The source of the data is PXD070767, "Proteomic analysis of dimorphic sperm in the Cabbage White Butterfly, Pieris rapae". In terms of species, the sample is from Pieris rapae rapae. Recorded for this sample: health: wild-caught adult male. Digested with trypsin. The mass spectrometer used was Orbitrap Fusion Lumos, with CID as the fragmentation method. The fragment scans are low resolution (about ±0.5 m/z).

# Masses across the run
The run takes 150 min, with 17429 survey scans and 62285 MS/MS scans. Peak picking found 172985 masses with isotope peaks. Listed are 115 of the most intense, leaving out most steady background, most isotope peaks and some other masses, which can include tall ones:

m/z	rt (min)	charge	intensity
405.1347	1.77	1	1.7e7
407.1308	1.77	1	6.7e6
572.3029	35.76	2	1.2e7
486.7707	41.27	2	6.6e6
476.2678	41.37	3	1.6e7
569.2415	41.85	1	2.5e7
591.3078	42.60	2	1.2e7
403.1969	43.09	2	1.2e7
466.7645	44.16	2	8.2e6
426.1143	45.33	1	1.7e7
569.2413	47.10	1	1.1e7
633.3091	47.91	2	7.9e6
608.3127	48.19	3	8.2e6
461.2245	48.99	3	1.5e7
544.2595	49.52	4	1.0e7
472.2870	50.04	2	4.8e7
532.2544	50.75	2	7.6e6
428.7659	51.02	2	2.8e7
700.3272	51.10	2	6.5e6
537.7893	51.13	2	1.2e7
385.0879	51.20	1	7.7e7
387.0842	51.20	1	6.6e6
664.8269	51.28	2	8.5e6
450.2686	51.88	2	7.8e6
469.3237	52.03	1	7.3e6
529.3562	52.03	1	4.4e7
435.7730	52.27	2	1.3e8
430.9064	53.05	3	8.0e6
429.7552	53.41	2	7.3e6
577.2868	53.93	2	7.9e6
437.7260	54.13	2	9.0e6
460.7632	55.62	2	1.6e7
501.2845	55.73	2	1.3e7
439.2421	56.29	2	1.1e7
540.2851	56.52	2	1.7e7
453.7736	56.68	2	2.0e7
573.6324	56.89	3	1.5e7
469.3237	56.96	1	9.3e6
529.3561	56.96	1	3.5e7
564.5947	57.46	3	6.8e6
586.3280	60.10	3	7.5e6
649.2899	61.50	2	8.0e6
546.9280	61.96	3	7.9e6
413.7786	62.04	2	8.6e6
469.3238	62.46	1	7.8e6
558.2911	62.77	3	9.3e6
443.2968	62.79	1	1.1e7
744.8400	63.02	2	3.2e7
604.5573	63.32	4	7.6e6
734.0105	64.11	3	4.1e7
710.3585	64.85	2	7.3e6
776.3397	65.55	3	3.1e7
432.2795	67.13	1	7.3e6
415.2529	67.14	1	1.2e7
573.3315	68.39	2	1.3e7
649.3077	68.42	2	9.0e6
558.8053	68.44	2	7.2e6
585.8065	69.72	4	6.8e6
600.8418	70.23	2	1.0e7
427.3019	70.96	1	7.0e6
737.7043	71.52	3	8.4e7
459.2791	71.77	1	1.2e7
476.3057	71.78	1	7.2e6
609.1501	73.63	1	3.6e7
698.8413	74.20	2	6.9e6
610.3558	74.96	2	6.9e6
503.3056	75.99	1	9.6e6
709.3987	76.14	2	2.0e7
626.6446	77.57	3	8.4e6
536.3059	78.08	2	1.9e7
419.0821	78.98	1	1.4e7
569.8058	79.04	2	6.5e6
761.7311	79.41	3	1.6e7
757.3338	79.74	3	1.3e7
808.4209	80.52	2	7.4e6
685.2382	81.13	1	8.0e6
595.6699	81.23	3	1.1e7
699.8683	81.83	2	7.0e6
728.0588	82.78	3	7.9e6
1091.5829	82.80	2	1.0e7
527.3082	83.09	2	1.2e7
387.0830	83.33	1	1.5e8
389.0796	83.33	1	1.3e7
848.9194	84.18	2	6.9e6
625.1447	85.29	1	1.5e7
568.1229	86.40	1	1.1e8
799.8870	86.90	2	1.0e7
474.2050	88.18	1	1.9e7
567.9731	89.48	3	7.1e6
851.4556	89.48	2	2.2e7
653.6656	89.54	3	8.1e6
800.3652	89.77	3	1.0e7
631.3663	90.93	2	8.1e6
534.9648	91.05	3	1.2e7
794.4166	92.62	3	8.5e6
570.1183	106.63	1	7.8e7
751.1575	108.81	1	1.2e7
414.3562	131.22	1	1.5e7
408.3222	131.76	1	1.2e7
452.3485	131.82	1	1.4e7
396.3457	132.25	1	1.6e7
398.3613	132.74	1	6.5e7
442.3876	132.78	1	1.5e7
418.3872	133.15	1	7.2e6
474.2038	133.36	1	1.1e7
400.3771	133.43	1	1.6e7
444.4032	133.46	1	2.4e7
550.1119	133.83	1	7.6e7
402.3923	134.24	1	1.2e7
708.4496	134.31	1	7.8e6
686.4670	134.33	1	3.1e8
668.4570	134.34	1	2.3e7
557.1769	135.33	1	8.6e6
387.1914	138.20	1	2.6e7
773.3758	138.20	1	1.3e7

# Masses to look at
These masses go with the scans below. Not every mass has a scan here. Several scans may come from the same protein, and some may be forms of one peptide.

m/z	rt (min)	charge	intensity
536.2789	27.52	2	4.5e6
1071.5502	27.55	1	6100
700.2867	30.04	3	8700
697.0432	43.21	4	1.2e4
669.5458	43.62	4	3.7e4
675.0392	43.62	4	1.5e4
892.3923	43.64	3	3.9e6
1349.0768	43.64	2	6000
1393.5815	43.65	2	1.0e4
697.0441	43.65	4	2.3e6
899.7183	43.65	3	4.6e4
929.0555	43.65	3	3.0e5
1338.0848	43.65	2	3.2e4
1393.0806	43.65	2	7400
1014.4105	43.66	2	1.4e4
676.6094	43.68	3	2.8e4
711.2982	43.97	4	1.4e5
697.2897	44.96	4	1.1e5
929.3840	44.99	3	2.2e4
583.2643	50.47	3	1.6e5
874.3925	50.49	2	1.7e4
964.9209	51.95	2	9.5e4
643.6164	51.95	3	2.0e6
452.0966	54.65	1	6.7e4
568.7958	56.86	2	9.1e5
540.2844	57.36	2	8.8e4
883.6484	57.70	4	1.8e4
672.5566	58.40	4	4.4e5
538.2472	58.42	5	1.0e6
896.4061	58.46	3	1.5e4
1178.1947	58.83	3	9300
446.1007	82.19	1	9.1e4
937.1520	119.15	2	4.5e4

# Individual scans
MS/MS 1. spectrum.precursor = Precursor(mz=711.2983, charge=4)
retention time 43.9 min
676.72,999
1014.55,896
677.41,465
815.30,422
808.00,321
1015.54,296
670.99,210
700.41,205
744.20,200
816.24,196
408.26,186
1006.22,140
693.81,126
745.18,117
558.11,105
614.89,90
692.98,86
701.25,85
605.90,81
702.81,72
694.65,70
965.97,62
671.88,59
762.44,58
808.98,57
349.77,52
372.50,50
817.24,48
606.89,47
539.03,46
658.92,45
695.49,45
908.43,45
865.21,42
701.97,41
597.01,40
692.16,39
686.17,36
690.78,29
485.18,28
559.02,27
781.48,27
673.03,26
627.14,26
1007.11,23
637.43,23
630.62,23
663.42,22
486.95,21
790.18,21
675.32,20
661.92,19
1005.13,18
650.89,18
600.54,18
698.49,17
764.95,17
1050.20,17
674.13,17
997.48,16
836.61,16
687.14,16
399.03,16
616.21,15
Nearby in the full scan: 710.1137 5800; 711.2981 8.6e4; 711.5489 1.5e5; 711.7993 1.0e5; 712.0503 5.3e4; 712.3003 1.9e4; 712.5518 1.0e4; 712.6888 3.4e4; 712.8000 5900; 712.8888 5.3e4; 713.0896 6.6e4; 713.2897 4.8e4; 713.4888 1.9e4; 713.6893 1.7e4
Annotation:
y14²⁺: 808.00
y16²⁺ +SN: 908.43
y17²⁺ +D: 965.97
y18²⁺ +P: 1014.55
y18³⁺: 676.72
y19³⁺ +A: 700.41
b5: 558.11
b6 +W: 744.20
b7 +A: 815.30
b7²⁺: 408.26
b11²⁺: 614.89
b12²⁺ +P: 663.42
y7-NH3: 790.18
y9-NH3: 1006.22
y16³⁺ or b11-H2O²⁺: 605.90
b5 isotope: 559.02
b6 isotope: 745.18
b7 isotope: 816.24
y9-NH3 isotope: 1007.11
Peptide call: [Carbamidomethyl]-KDDAAWAPDSNPQDNHSEESDDVSR
Conf.: fair, 70%
Close rivals: nothing close

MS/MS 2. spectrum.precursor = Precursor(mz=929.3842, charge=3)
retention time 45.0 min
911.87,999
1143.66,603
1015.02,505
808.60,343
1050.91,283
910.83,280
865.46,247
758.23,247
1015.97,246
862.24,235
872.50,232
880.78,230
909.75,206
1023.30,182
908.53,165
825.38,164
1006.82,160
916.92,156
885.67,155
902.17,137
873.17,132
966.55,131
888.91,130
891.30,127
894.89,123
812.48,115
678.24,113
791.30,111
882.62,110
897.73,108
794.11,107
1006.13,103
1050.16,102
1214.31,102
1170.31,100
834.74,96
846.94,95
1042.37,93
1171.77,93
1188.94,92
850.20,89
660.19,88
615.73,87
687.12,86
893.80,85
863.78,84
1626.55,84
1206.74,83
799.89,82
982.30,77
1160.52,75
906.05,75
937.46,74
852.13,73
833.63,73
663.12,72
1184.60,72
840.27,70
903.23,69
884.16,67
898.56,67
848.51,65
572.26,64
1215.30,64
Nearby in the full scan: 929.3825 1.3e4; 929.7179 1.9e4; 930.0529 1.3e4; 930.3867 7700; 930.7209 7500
Annotation:
y6: 678.24
y9 +SEE: 1023.30
y10 +H: 1160.52
y14²⁺: 808.60
y15²⁺ +N: 865.46
y17²⁺ +DS: 966.55
y18²⁺ +P: 1015.02
y19²⁺ +A: 1050.91
y20²⁺ +W: 1143.66
y23³⁺ +DAA: 848.51
b7: 758.23
b15: 1626.55
b16²⁺ +H: 882.62
b17-H2O²⁺: 916.92
Peptide call: KDDAAWAPDSNPQDN[Deamidated]HSEESDDVSR
Conf.: tentative, 55%
Close rivals: KDDAAWAPDSNPQ[Deamidated]DNHSEESDDVSR (speculative, 30%)

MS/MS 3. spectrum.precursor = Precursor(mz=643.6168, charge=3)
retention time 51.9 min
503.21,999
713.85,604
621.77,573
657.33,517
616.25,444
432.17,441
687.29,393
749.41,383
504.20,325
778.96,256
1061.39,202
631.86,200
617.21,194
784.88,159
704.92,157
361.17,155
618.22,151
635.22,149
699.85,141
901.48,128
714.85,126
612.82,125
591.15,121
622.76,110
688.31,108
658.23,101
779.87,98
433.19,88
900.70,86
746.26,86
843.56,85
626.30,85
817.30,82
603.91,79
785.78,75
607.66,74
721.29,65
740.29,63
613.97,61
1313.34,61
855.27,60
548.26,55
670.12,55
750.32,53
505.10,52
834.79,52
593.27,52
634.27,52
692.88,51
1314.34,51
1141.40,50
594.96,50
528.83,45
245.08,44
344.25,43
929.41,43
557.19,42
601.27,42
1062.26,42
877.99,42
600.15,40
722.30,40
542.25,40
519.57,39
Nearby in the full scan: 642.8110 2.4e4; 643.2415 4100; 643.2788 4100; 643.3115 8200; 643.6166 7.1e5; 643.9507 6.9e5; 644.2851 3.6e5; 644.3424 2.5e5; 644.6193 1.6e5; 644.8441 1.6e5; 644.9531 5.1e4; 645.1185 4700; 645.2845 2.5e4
Annotation:
y2 +WR: 361.17
y3 +A: 432.17
y4 +A: 503.21
y5 +I: 616.25
y6 +A: 687.29
y14²⁺: 721.29
y15²⁺ +D: 778.96
y16²⁺ +E: 843.56
y17²⁺ +D: 900.70
y18²⁺ +G: 929.41
b8: 855.27
b12²⁺: 557.19
b13²⁺ +E: 621.77
b14 +A: 1313.34
b15²⁺ +I: 713.85
b16²⁺ +A: 749.41
b17²⁺ +A: 784.88
b18²⁺ +W: 877.99
b12-H2O²⁺: 548.26
b13-H2O²⁺: 612.82
b15-H2O²⁺: 704.92
b16-H2O²⁺: 740.29
y3 isotope: 433.19
y4 isotope: 504.20
y6 isotope: 688.31
b14 isotope: 1314.34
Peptide call: AGDEDETHGGSGEAIAAWR
Conf.: firm, 99%
Close rivals: nothing close

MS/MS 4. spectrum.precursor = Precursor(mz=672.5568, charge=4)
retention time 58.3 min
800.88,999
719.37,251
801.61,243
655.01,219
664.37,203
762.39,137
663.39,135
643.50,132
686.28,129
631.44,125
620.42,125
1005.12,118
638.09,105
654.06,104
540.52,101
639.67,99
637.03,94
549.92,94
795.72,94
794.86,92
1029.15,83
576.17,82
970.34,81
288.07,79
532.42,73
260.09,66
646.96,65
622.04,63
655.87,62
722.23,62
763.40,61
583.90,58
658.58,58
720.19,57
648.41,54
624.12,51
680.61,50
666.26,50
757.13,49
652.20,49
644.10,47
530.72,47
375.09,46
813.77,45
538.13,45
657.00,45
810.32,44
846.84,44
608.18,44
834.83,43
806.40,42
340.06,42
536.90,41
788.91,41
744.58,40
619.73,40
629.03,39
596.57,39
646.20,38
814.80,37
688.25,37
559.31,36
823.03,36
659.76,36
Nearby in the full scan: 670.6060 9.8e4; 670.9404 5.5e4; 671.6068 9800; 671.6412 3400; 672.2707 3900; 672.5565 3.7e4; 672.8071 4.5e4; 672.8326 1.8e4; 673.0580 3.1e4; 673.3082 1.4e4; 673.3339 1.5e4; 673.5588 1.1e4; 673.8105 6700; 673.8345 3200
Annotation:
y15²⁺: 744.58
y17³⁺ +TH: 576.17
y19³⁺ +SD: 643.50
y20²⁺ +E: 1029.15
y23³⁺ +DEV: 800.88
b4: 532.42
b18²⁺: 1005.12
b5 or y13²⁺: 631.44
Peptide call: TWDEVESDTHLIADHSGDAPHAAGR
Conf.: firm, 99%
Close rivals: nothing close

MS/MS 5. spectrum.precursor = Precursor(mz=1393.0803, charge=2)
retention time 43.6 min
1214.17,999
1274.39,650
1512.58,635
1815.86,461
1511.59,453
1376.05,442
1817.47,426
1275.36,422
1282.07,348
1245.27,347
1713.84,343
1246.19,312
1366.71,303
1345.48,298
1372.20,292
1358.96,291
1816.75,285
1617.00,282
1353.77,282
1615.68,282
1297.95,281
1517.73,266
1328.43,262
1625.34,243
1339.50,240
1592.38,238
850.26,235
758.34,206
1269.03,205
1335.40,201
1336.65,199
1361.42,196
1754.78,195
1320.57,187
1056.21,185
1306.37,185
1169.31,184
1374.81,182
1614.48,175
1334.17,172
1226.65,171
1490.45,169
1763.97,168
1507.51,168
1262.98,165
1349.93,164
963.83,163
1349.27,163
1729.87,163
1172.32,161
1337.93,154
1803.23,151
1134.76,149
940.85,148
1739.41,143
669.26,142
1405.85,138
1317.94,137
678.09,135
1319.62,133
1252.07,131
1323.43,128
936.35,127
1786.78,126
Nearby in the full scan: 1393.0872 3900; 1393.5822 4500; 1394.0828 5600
Annotation:
y6: 678.09
y8 +EE: 936.35
y11 +NHS: 1274.39
y13 +QD: 1517.73
y14 +P: 1614.48
y16 +SN: 1815.86
y22²⁺: 1214.17
b7: 758.34
b14: 1511.59
b6-H2O: 669.26
y11 isotope: 1275.36
y16 isotope: 1816.75
Peptide call: KDDAAWAPDSNPQDNHSEESDDVSR
Conf.: good, 90%
Close rivals: nothing close

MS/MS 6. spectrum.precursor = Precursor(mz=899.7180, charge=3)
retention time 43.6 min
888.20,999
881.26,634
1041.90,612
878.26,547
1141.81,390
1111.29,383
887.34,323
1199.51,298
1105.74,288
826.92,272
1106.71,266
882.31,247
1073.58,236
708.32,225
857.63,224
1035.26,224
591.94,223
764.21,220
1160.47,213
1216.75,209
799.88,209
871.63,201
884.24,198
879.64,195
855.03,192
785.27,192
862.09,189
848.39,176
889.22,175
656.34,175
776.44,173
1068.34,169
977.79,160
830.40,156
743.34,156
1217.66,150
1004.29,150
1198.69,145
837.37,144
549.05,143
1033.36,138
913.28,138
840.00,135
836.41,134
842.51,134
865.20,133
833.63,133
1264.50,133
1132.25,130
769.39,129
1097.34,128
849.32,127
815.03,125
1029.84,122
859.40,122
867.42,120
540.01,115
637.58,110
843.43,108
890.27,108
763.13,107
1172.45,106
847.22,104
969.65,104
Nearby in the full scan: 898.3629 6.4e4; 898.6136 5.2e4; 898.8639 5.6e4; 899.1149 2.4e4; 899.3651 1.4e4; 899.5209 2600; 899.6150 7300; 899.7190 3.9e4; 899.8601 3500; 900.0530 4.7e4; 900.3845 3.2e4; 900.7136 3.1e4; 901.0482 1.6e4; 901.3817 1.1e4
Annotation:
y7: 656.34
y8 +S: 743.34
y9 +S: 830.40
y10 +G: 887.34
y13 +DSA: 1160.47
y18²⁺: 848.39
y21²⁺ +EKE: 1041.90
y23²⁺ +AE: 1141.81
b11: 1172.45
b14²⁺ +VE[Cation:Na]D: 769.39
b15²⁺ +D: 826.92
b19²⁺: 977.79
Peptide call: NGEDAEEKEAVVEDDSAGSSPNAAAGR plus a sodium ion in place of a proton (+21.982 Da), site not determined
Conf.: good, 90%
Close rivals: nothing close

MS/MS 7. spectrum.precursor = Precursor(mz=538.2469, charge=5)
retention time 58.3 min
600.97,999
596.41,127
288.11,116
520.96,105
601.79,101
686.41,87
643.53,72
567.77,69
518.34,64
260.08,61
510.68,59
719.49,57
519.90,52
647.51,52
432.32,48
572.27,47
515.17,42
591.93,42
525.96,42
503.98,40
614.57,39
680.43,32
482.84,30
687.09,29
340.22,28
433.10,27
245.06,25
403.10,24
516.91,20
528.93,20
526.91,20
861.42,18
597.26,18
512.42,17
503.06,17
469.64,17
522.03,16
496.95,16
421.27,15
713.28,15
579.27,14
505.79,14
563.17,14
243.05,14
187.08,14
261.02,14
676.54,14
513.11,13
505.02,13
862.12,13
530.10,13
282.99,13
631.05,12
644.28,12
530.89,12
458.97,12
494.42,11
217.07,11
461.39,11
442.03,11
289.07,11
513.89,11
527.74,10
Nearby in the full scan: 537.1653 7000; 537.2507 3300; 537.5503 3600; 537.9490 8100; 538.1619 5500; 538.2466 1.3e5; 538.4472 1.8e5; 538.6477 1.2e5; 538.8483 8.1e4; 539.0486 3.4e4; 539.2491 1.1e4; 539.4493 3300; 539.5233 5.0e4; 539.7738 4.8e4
Annotation:
y7²⁺: 340.22
y20³⁺: 686.41
b2 +TW: 288.11
b3 +D: 403.10
b10²⁺: 600.97
a2: 260.08
Peptide call: TWDEVESDTHLIADHSGDAPHAAGR
Conf.: good, 90%
Close rivals: nothing close

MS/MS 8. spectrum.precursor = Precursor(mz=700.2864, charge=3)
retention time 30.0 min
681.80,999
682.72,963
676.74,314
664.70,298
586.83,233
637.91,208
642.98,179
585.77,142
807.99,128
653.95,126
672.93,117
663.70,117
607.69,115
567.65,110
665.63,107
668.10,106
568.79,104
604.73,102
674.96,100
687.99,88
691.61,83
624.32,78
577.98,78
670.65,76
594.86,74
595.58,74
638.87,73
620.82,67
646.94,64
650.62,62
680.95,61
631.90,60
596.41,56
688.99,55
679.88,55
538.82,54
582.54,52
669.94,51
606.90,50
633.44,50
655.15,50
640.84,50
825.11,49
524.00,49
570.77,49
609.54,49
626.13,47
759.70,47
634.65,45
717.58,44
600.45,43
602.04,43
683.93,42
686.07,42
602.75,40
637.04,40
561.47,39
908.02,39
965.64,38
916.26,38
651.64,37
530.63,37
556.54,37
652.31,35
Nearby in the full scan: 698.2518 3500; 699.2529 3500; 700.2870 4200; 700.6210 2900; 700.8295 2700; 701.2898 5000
Annotation: -
Peptide call: not identified

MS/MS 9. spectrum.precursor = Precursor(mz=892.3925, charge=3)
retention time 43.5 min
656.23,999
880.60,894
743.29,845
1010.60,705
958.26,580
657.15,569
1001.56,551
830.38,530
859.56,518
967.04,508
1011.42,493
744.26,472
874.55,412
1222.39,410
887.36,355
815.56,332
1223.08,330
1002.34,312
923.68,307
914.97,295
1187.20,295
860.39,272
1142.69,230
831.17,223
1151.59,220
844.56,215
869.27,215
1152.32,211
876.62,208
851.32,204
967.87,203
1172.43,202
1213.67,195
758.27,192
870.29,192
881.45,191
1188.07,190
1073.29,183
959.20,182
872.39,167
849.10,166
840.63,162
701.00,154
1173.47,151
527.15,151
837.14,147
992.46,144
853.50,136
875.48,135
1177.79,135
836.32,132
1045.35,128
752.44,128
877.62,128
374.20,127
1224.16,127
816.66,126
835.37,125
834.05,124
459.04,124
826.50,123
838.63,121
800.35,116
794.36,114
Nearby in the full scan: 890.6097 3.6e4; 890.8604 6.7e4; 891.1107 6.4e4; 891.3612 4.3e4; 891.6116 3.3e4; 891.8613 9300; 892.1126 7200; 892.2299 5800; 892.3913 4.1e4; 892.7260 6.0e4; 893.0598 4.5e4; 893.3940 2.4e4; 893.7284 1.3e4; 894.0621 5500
Compared with scan 6, the neutral mass is about 21.98 Da lighter. The peaks in common include scan 6's b11, y7, y8, y9 and y10. Shifted by that mass, divided by the ion's charge: that scan's b14²⁺ to 758.27, b19²⁺ to 967.04.
Annotation:
y4: 374.20
y7 +PNA: 656.23
y8 +S: 743.29
y9 +S: 830.38
y10 +G: 887.36
y11 +A: 958.26
y16²⁺: 752.44
b10: 1073.29
b11 +V: 1172.43
b13²⁺ +VE: 701.00
b14²⁺ +D: 758.27
b16²⁺ +DS: 859.56
b18²⁺ +AG: 923.68
b19²⁺ +S: 967.04
b20²⁺ +S: 1010.60
b23²⁺ +PNA: 1151.59
b24²⁺ +A: 1187.20
b25²⁺ +A: 1222.39
b20-H2O²⁺: 1001.56
b25-H2O²⁺: 1213.67
y12 or a10: 1045.35
y7 isotope: 657.15
y8 isotope: 744.26
y11 isotope: 959.20
b11 isotope: 1173.47
Peptide call: NGEDAEEKEAVVEDDSAGSSPNAAAGR
Conf.: firm, 99%
Close rivals: nothing close

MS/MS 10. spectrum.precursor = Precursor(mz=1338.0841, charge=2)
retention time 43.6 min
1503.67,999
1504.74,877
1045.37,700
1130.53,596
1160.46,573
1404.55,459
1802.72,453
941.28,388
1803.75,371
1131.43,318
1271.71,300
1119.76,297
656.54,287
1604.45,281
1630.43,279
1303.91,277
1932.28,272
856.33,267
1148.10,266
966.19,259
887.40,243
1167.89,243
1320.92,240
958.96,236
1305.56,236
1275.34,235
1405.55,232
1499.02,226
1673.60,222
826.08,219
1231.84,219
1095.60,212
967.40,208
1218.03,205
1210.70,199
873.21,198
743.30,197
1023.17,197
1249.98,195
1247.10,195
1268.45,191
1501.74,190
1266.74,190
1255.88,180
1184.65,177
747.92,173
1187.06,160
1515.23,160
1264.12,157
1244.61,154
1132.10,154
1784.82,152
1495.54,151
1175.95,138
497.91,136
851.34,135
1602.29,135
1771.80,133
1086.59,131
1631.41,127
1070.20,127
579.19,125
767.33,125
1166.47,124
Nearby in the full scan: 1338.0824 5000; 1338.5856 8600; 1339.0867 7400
The same neutral mass as scan 9, at another charge and at about the same time. Recurring here: scan 9's b24²⁺, y7, y8 and y10.
Annotation:
y7: 656.54
y8 +S: 743.30
y10 +GS: 887.40
y12 +SA: 1045.37
y13 +D: 1160.46
y14 +D: 1275.34
y15 +E: 1404.55
y16 +V: 1503.67
y18 +AV: 1673.60
y19 +E: 1802.72
y20²⁺ +K: 966.19
y23²⁺ +AEE: 1130.53
b8: 873.21
b12: 1271.71
b24²⁺: 1187.06
y19-H2O: 1784.82
b8-NH3: 856.33
b17-NH3: 1771.80
y15 isotope: 1405.55
y16 isotope: 1504.74
y19 isotope: 1803.75
Peptide call: NGEDAEEKEAVVEDDSAGSSPNAAAGR
Conf.: firm, 99%
Close rivals: nothing close

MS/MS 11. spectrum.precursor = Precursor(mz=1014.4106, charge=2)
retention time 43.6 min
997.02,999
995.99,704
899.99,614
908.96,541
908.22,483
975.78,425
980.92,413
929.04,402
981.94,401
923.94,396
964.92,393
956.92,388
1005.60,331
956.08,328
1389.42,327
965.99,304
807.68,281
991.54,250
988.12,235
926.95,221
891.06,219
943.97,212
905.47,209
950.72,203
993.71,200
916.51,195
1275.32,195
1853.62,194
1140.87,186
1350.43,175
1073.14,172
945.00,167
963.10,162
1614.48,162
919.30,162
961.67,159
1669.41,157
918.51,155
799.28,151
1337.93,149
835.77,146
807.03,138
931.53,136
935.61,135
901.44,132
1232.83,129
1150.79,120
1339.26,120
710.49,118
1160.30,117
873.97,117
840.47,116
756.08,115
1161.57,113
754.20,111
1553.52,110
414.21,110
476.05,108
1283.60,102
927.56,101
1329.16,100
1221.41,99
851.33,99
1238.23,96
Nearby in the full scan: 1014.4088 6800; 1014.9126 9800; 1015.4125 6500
Annotation:
y7: 807.68
y12: 1389.42
b4: 414.21
b7 +PQD: 754.20
b17²⁺: 927.56
b8-NH3: 851.33
a8: 840.47
Peptide call: PDSNPQDNHSEESDDVSR
Conf.: firm, 99%
Close rivals: nothing close

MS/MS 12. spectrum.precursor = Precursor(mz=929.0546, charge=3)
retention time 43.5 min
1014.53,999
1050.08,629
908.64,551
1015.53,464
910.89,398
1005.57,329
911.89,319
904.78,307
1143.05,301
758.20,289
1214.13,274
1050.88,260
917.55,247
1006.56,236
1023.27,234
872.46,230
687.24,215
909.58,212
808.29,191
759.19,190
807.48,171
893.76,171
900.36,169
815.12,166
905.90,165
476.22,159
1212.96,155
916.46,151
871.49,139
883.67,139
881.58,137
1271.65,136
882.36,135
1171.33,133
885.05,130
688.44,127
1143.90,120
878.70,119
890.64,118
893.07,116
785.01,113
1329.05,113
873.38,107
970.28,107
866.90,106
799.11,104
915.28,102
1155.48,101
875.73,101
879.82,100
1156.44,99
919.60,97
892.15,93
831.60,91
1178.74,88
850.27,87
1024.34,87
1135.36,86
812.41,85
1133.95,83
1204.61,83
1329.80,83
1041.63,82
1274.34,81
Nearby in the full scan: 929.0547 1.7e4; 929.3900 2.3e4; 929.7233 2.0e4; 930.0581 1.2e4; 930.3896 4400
Same neutral mass as scan 5, in a different charge state and at about the same time. Recurring here: that scan's b7, y11 and y22²⁺.
Annotation:
y4: 476.22
y9: 1023.27
y11 +NH: 1274.34
y16²⁺: 908.64
y18²⁺ +PD: 1014.53
y19²⁺ +A: 1050.08
y20²⁺ +W: 1143.05
y21²⁺ +A: 1178.74
y22²⁺ +A: 1214.13
y23²⁺ +D: 1271.65
y24²⁺ +D: 1329.05
b6: 687.24
b7 +A: 758.20
b9 +PD: 970.28
b11 +SN: 1171.33
b21²⁺: 1155.48
b22²⁺ +D: 1212.96
b17-H2O²⁺: 916.46
y9 isotope: 1024.34
Peptide call: KDDAAWAPDSNPQDNHSEESDDVSR
Conf.: firm, 99%
Close rivals: nothing close

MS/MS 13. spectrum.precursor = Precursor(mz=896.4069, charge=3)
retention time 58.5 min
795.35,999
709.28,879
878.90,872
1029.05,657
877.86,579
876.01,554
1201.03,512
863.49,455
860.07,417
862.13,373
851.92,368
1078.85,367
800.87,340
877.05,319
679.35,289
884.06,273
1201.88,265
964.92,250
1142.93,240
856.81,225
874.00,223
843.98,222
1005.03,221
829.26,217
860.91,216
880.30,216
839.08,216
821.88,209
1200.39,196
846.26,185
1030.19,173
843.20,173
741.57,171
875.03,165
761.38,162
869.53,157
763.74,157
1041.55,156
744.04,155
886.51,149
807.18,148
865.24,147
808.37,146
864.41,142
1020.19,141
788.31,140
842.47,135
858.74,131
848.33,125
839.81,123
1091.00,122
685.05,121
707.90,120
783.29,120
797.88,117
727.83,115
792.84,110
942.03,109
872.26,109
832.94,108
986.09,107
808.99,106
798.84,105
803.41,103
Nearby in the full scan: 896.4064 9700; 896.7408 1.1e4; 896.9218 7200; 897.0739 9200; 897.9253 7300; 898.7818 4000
Same neutral mass as scan 4, in a different charge state and at about the same time. Recurring here: that scan's b18²⁺, y20²⁺ and y23³⁺.
Annotation:
y7: 679.35
y17²⁺: 863.49
y20²⁺ +ESD: 1029.05
y21²⁺ +V: 1078.85
y22²⁺ +E: 1142.93
y23²⁺ +D: 1201.03
y23³⁺: 800.87
b10: 1200.39
b14²⁺: 807.18
b18²⁺: 1005.03
Peptide call: TWDEVESDTHLIADHSGDAPHAAGR
Conf.: good, 90%
Close rivals: nothing close

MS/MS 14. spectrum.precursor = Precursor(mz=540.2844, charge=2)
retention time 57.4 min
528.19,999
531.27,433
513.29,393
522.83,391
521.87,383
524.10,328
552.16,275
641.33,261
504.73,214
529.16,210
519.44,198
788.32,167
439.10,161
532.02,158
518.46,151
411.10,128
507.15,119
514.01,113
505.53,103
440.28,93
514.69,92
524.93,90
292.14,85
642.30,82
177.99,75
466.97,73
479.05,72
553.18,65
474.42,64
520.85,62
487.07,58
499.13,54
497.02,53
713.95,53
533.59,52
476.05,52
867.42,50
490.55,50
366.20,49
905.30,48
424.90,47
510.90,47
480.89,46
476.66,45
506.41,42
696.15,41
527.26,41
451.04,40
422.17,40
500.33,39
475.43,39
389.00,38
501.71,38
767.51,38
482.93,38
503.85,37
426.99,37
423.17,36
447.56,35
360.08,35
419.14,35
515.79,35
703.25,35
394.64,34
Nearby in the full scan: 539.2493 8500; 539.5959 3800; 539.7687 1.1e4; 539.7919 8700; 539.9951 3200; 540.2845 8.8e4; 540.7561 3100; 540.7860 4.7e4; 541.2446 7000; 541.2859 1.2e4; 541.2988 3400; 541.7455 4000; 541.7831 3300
Annotation:
y4: 528.19
y5 +L: 641.33
y6 +F: 788.32
y6²⁺: 394.64
y8²⁺ +GY: 504.73
b3 +AGY: 292.14
b4 +F: 439.10
b5 +L: 552.16
b8 +PQQ: 905.30
a4: 411.10
p-H2O²⁺: 531.27
p-NH3²⁺: 532.02
y4 isotope: 529.16
b5 isotope: 553.18
y5 isotope: 642.30
Peptide call: AGYFLPQQR
Conf.: firm, 99%
Close rivals: nothing close

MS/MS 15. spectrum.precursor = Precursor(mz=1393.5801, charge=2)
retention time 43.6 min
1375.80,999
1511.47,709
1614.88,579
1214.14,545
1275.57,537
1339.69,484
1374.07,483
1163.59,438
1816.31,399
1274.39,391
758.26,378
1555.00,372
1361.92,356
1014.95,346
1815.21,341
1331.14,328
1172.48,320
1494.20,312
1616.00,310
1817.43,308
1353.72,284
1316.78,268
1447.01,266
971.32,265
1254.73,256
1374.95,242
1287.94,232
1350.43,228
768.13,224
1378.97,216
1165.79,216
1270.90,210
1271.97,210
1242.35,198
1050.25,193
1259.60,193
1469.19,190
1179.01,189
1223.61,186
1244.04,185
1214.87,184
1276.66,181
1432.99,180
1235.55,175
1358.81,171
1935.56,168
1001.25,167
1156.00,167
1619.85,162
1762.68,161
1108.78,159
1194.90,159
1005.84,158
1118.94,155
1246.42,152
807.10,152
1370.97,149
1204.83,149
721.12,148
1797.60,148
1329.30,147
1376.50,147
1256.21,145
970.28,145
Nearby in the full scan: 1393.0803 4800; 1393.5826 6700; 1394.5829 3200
Annotation:
y7: 807.10
y11: 1274.39
y14 +PQD: 1614.88
y22²⁺: 1214.14
b7: 758.26
b9 +PD: 970.28
b14: 1511.47
b16 +NH: 1762.68
y16-H2O: 1797.60
y14 isotope: 1616.00
Peptide call: KDDAAWAPDSNPQDNHSEESDDVSR via the M+1 peak
Conf.: tentative, 60%
Close rivals: KDDAAWAPDSN[Deamidated]PQDNHSEESDDVSR (speculative, 20%)

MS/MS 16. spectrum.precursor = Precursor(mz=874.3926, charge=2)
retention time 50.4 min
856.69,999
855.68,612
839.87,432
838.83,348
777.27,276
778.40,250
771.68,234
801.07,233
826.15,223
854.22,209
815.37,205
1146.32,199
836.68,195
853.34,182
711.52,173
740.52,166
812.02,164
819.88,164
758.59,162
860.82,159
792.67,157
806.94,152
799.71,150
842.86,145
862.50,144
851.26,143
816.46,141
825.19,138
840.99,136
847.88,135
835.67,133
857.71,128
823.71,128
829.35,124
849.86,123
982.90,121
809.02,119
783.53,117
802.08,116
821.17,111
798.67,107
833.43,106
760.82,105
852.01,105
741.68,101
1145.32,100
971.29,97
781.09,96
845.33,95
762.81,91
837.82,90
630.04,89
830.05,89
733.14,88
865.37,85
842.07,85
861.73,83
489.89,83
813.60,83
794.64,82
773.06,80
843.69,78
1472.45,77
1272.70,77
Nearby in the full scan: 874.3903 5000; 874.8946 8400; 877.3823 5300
Annotation:
y7: 777.27
y10 +PRN[Deamidated]: 1145.32
y11²⁺ +I: 630.04
y12²⁺ +Y: 711.52
b6: 856.69
b7 +N[Deamidated]: 971.29
b10 +GED: 1272.70
b12 +AE: 1472.45
p-H2O²⁺: 865.37
b6 isotope: 857.71
Peptide call: YYYIPRN[Deamidated]GEDAEEK
Conf.: firm, 98%
Close rivals: nothing close

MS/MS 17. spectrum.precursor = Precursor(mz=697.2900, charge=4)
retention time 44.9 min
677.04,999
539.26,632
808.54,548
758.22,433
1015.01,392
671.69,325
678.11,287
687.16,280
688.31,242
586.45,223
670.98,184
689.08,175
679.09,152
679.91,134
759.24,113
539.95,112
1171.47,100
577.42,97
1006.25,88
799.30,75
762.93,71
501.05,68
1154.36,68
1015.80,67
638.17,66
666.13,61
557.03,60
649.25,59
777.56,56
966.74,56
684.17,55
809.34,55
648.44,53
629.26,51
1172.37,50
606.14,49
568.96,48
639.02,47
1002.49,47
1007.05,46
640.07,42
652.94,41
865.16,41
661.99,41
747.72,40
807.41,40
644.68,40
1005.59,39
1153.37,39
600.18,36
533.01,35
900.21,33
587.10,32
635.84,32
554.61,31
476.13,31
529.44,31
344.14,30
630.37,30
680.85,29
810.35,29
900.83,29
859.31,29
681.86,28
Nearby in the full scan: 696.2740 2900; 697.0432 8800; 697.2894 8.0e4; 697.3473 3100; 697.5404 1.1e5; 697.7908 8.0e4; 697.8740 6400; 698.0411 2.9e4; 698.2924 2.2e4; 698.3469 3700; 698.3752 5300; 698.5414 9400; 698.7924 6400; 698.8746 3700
Against scan 12, the neutral mass is about 0.99 Da heavier. Recurring here: scan 12's b6, b7, b11, y4 and y18²⁺.
Annotation:
y4: 476.13
y14²⁺: 808.54
y14³⁺: 539.26
y18²⁺: 1015.01
y18³⁺: 677.04
b5: 501.05
b6 +W: 687.16
b7 +A: 758.22
b11: 1171.47
b11²⁺: 586.45
y18-H2O³⁺: 670.98
b11-H2O: 1153.37
b11-NH3: 1154.36
b7 isotope: 759.24
b11 isotope: 1172.37
Peptide call: KDDAAWAPDSNPQDN[Deamidated]HSEESDDVSR
Conf.: fair, 70%
Close rivals: KDDAAWAPDSNPQ[Deamidated]DNHSEESDDVSR (speculative, 15%)

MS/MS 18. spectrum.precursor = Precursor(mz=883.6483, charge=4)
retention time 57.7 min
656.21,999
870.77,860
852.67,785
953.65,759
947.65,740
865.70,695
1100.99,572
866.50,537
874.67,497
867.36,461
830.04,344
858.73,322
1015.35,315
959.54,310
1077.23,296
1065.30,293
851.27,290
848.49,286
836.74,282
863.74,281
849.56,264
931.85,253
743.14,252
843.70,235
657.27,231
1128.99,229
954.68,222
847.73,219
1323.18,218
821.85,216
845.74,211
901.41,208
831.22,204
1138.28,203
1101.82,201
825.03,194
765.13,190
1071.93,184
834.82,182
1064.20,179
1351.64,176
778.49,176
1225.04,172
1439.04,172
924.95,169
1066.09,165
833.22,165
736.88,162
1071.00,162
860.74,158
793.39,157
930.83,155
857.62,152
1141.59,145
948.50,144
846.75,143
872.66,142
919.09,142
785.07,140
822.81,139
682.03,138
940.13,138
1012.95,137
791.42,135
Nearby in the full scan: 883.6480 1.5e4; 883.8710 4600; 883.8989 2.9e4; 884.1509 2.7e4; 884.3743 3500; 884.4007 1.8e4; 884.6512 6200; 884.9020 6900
Compared with scan 9, the neutral mass is about 856.41 Da heavier. Recurring here: that scan's y7, y8 and y9. Shifted by that mass, divided by the ion's charge: that scan's b13²⁺ to 1128.99 (b19²⁺ here), b18²⁺ to 1351.64 (b24²⁺ here).
Annotation:
y7: 656.21
y8 +S: 743.14
y9 +S: 830.04
b12²⁺: 736.88
b14²⁺ +EK: 865.70
b17²⁺ +EAV: 1015.35
b19²⁺ +VE: 1128.99
b22³⁺ +DDS: 858.73
b23²⁺ +A: 1323.18
b24²⁺ +G: 1351.64
b26³⁺ +SS: 959.54
b31³⁺: 1100.99
y7 isotope: 657.27
y9 isotope: 831.22
Peptide call: YYYIPRN[Deamidated]GEDAEEKEAVVEDDSAGSSPNAAAGR
Conf.: fair, 65%
Close rivals: nothing close

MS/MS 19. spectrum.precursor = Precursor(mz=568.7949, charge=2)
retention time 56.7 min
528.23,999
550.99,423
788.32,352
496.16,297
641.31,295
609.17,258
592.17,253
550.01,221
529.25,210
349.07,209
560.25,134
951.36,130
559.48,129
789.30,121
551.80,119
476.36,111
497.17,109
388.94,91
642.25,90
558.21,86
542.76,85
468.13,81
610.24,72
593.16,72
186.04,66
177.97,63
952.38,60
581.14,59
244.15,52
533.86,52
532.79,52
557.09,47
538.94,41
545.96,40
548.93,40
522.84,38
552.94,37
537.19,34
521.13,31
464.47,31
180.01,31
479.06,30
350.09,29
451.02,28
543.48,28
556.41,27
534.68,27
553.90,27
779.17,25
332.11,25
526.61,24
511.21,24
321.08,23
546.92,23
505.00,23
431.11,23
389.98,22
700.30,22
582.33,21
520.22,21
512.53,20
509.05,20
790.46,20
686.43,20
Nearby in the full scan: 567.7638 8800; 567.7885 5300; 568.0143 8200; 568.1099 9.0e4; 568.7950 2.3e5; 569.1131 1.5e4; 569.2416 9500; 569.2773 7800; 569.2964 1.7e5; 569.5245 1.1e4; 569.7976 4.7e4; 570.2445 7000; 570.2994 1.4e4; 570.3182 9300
Compared with scan 14, this peptide measures about 57.02 Da heavier. Shared peaks include scan 14's y4, y5 and y6. Shifted by that mass: scan 14's b3 to 349.07, b4 to 496.16, b5 to 609.17.
Annotation:
y3 +QQR: 431.11
y4 +P: 528.23
y5 +L: 641.31
y6 +F: 788.32
y7 +Y: 951.36
y7²⁺: 476.36
b2 +[Carbamidomethyl]-AG: 186.04
b3 +Y: 349.07
b4 +F: 496.16
b5 +L: 609.17
y4-NH3: 511.21
a4: 468.13
p-H2O²⁺: 559.48
b3 isotope: 350.09
b4 isotope: 497.17
y4 isotope: 529.25
b5 isotope: 610.24
y5 isotope: 642.25
y6 isotope: 789.30
y7 isotope: 952.38
Peptide call: [Carbamidomethyl]-AGYFLPQQR
Conf.: fair, 70%
Close rivals: nothing close

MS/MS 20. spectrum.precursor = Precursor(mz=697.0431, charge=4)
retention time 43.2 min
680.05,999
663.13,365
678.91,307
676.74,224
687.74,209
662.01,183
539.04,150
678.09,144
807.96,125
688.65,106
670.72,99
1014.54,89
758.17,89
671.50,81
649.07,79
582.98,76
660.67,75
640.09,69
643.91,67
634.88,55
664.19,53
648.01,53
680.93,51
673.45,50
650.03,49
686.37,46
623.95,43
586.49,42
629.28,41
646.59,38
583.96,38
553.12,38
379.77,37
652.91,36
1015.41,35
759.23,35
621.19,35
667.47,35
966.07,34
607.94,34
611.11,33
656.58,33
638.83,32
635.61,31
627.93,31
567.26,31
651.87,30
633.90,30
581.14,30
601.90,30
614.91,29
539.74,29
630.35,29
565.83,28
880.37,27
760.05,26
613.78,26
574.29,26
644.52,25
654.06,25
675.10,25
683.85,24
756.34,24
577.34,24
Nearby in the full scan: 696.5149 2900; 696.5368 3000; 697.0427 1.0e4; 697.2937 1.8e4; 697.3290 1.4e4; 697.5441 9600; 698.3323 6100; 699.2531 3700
Annotation:
y6: 678.09
y14²⁺: 807.96
y14³⁺: 539.04
y18²⁺: 1014.54
y18³⁺: 676.74
b7: 758.17
Peptide call: KDDAAWAPDSNPQDNHSEESDDVSR
Conf.: good, 90%
Close rivals: nothing close

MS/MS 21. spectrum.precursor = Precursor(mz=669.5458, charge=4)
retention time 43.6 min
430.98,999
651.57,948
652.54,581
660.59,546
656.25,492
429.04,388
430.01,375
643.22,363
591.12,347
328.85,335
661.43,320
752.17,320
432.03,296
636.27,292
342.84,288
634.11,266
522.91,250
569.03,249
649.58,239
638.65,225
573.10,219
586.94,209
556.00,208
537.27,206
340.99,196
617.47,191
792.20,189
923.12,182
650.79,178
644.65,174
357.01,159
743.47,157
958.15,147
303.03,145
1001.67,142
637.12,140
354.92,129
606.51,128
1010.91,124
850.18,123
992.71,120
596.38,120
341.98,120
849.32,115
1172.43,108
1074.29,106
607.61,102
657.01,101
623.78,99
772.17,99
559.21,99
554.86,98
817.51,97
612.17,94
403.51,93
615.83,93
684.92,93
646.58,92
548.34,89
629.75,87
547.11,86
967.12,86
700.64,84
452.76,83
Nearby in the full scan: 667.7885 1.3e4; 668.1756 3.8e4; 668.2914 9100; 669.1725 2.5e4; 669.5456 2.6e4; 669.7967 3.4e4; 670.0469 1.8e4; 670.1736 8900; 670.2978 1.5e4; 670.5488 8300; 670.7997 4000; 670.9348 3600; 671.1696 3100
Same neutral mass as scan 9, in a different charge state and at about the same time. Shared peaks include that scan's b11, b19²⁺, b20²⁺, y7, y8 and y16²⁺.
Annotation:
y3 +AGR: 303.03
y6 +NAA: 559.21
y7 +P: 656.25
y7²⁺: 328.85
y8 +S: 743.47
y16²⁺: 752.17
b10²⁺: 537.27
b11 +V: 1172.43
b11²⁺: 586.94
b12²⁺ +V: 636.27
b19²⁺: 967.12
b20²⁺ +S: 1010.91
Peptide call: NGEDAEEKEAVVEDDSAGSSPNAAAGR
Conf.: firm, 99%
Close rivals: nothing close

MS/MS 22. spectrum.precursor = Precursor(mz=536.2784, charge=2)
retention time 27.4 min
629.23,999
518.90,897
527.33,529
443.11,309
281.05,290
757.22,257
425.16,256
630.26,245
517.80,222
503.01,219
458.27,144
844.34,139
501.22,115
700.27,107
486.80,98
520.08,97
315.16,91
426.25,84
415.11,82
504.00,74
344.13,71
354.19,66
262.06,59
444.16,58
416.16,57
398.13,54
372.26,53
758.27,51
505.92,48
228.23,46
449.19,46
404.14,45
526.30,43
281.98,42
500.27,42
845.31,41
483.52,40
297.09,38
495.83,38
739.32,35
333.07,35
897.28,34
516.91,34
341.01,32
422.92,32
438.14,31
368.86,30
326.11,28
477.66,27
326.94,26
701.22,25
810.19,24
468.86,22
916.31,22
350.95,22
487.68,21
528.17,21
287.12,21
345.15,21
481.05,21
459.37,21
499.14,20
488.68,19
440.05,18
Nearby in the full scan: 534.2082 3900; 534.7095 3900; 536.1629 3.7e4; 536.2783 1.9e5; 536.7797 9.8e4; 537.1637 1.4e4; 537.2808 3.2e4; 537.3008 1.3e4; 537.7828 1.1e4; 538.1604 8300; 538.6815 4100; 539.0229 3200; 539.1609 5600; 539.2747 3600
Annotation:
y2 +SR: 262.06
y3 +A: 333.07
y4 +A: 404.14
y6 +PQ: 629.23
y7 +A: 700.27
y8 +G: 757.22
y9 +S: 844.34
y10²⁺ +A: 458.27
y11²⁺ +G: 486.80
b6: 443.11
b4-H2O: 297.09
b6-H2O: 425.16
a4: 287.12
a5: 344.13
a6: 415.11
b4 or y6²⁺: 315.16
p-H2O²⁺: 527.33
b6-H2O isotope: 426.25
b6 isotope: 444.16
y6 isotope: 630.26
y7 isotope: 701.22
y8 isotope: 758.27
y9 isotope: 845.31
Peptide call: VGASGAPQAASR
Conf.: firm, 99%
Close rivals: nothing close

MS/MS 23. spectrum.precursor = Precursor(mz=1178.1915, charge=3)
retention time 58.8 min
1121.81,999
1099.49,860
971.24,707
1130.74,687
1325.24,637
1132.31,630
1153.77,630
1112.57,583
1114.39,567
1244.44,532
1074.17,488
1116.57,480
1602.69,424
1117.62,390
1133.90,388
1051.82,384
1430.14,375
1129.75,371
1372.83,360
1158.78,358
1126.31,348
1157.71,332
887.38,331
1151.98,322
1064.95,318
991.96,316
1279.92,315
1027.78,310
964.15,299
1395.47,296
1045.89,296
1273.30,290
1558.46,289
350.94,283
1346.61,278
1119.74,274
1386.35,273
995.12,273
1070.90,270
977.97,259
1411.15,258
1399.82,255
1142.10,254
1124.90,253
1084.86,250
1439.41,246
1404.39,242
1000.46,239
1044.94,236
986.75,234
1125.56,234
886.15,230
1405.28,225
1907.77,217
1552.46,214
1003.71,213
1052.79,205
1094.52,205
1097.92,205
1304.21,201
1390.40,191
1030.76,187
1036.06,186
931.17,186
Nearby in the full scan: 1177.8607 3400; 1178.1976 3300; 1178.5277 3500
Annotation:
y10: 887.38
y15: 1404.39
y17 +VV: 1602.69
y21²⁺: 1030.76
y23²⁺ +AE: 1130.74
b9: 1157.71
b18²⁺: 1064.95
b21²⁺ +EDD: 1244.44
b25²⁺: 1395.47
b27³⁺ +SP: 991.96
a8: 1000.46
b25-H2O²⁺ or y15-H2O: 1386.35
y15 isotope: 1405.28
Peptide call: YYYIPRN[Deamidated]GEDAEEKEAVVEDDSAGSSPNAAAGR via the M+1 peak
Conf.: tentative, 50%
Close rivals: nothing close

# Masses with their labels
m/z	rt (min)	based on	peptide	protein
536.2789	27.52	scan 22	VGASGAPQAASR	Uncharacterized protein (A0A220K8J2)
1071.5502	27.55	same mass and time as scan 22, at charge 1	VGASGAPQAASR	Uncharacterized protein (A0A220K8J2)
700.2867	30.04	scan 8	unknown	-
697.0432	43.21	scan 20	KDDAAWAPDSNPQDNHSEESDDVSR	Uncharacterized protein (A0A220K8J2)
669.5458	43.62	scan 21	NGEDAEEKEAVVEDDSAGSSPNAAAGR	Uncharacterized protein (A0A220K8J2)
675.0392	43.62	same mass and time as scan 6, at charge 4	NGEDAEEKEAVVEDDSAGSSPNAAAGR with a sodium ion in place of a proton (+21.982 Da) (unlocalised)	Uncharacterized protein (A0A220K8J2)
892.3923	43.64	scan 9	NGEDAEEKEAVVEDDSAGSSPNAAAGR	Uncharacterized protein (A0A220K8J2)
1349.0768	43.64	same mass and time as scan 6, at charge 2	NGEDAEEKEAVVEDDSAGSSPNAAAGR with a sodium ion in place of a proton (+21.982 Da); the site is not settled	Uncharacterized protein (A0A220K8J2)
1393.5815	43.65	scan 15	KDDAAWAPDSNPQDNHSEESDDVSR via the M+1 peak (uncertain)	Uncharacterized protein (A0A220K8J2)
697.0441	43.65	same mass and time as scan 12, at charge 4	KDDAAWAPDSNPQDNHSEESDDVSR	Uncharacterized protein (A0A220K8J2)
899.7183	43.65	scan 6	NGEDAEEKEAVVEDDSAGSSPNAAAGR with a sodium ion in place of a proton (+21.982 Da); the site is not settled	Uncharacterized protein (A0A220K8J2)
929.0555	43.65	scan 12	KDDAAWAPDSNPQDNHSEESDDVSR	Uncharacterized protein (A0A220K8J2)
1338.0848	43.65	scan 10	NGEDAEEKEAVVEDDSAGSSPNAAAGR	Uncharacterized protein (A0A220K8J2)
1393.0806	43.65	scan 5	KDDAAWAPDSNPQDNHSEESDDVSR	Uncharacterized protein (A0A220K8J2)
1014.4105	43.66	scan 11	PDSNPQDNHSEESDDVSR	Uncharacterized protein (A0A220K8J2)
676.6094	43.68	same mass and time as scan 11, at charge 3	PDSNPQDNHSEESDDVSR	Uncharacterized protein (A0A220K8J2)
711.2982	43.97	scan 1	[Carbamidomethyl]-KDDAAWAPDSNPQDNHSEESDDVSR (uncertain)	Uncharacterized protein (A0A220K8J2), if the peptide is right
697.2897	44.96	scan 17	KDDAAWAPDSNPQDN[Deamidated]HSEESDDVSR (site uncertain)	Uncharacterized protein (A0A220K8J2)
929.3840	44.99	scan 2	KDDAAWAPDSNPQDN[Deamidated]HSEESDDVSR (site uncertain)	Uncharacterized protein (A0A220K8J2)
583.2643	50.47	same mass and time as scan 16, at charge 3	YYYIPRN[Deamidated]GEDAEEK	Uncharacterized protein (A0A220K8J2)
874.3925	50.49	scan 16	YYYIPRN[Deamidated]GEDAEEK	Uncharacterized protein (A0A220K8J2)
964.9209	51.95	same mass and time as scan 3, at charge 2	AGDEDETHGGSGEAIAAWR	Uncharacterized protein (A0A220K8J2)
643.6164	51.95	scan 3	AGDEDETHGGSGEAIAAWR	Uncharacterized protein (A0A220K8J2)
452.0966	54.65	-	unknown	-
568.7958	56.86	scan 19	[Carbamidomethyl]-AGYFLPQQR (uncertain)	Uncharacterized protein (A0A220K8J2), if the peptide is right
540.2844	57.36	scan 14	AGYFLPQQR	Uncharacterized protein (A0A220K8J2)
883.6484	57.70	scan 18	YYYIPRN[Deamidated]GEDAEEKEAVVEDDSAGSSPNAAAGR (uncertain)	Uncharacterized protein (A0A220K8J2), if the peptide is right
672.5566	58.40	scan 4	TWDEVESDTHLIADHSGDAPHAAGR	Uncharacterized protein (A0A220K8J2)
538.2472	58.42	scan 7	TWDEVESDTHLIADHSGDAPHAAGR	Uncharacterized protein (A0A220K8J2)
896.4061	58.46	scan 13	TWDEVESDTHLIADHSGDAPHAAGR	Uncharacterized protein (A0A220K8J2)
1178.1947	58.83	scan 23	YYYIPRN[Deamidated]GEDAEEKEAVVEDDSAGSSPNAAAGR via the M+1 peak (uncertain)	Uncharacterized protein (A0A220K8J2), if the peptide is right
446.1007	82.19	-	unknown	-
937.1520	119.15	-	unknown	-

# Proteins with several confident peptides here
- Scans 2, 3, 4, 5, 6, 7, 9, 10, 11, 12, 13, 14, 15, 16, 17, 20, 21 and 22: 8 peptides of Uncharacterized protein (A0A220K8J2, Pieris rapae). These scans cover residues 9-98 and 132-164 of its 219 residues. Scans 1, 18, 19 and 23 may belong here too.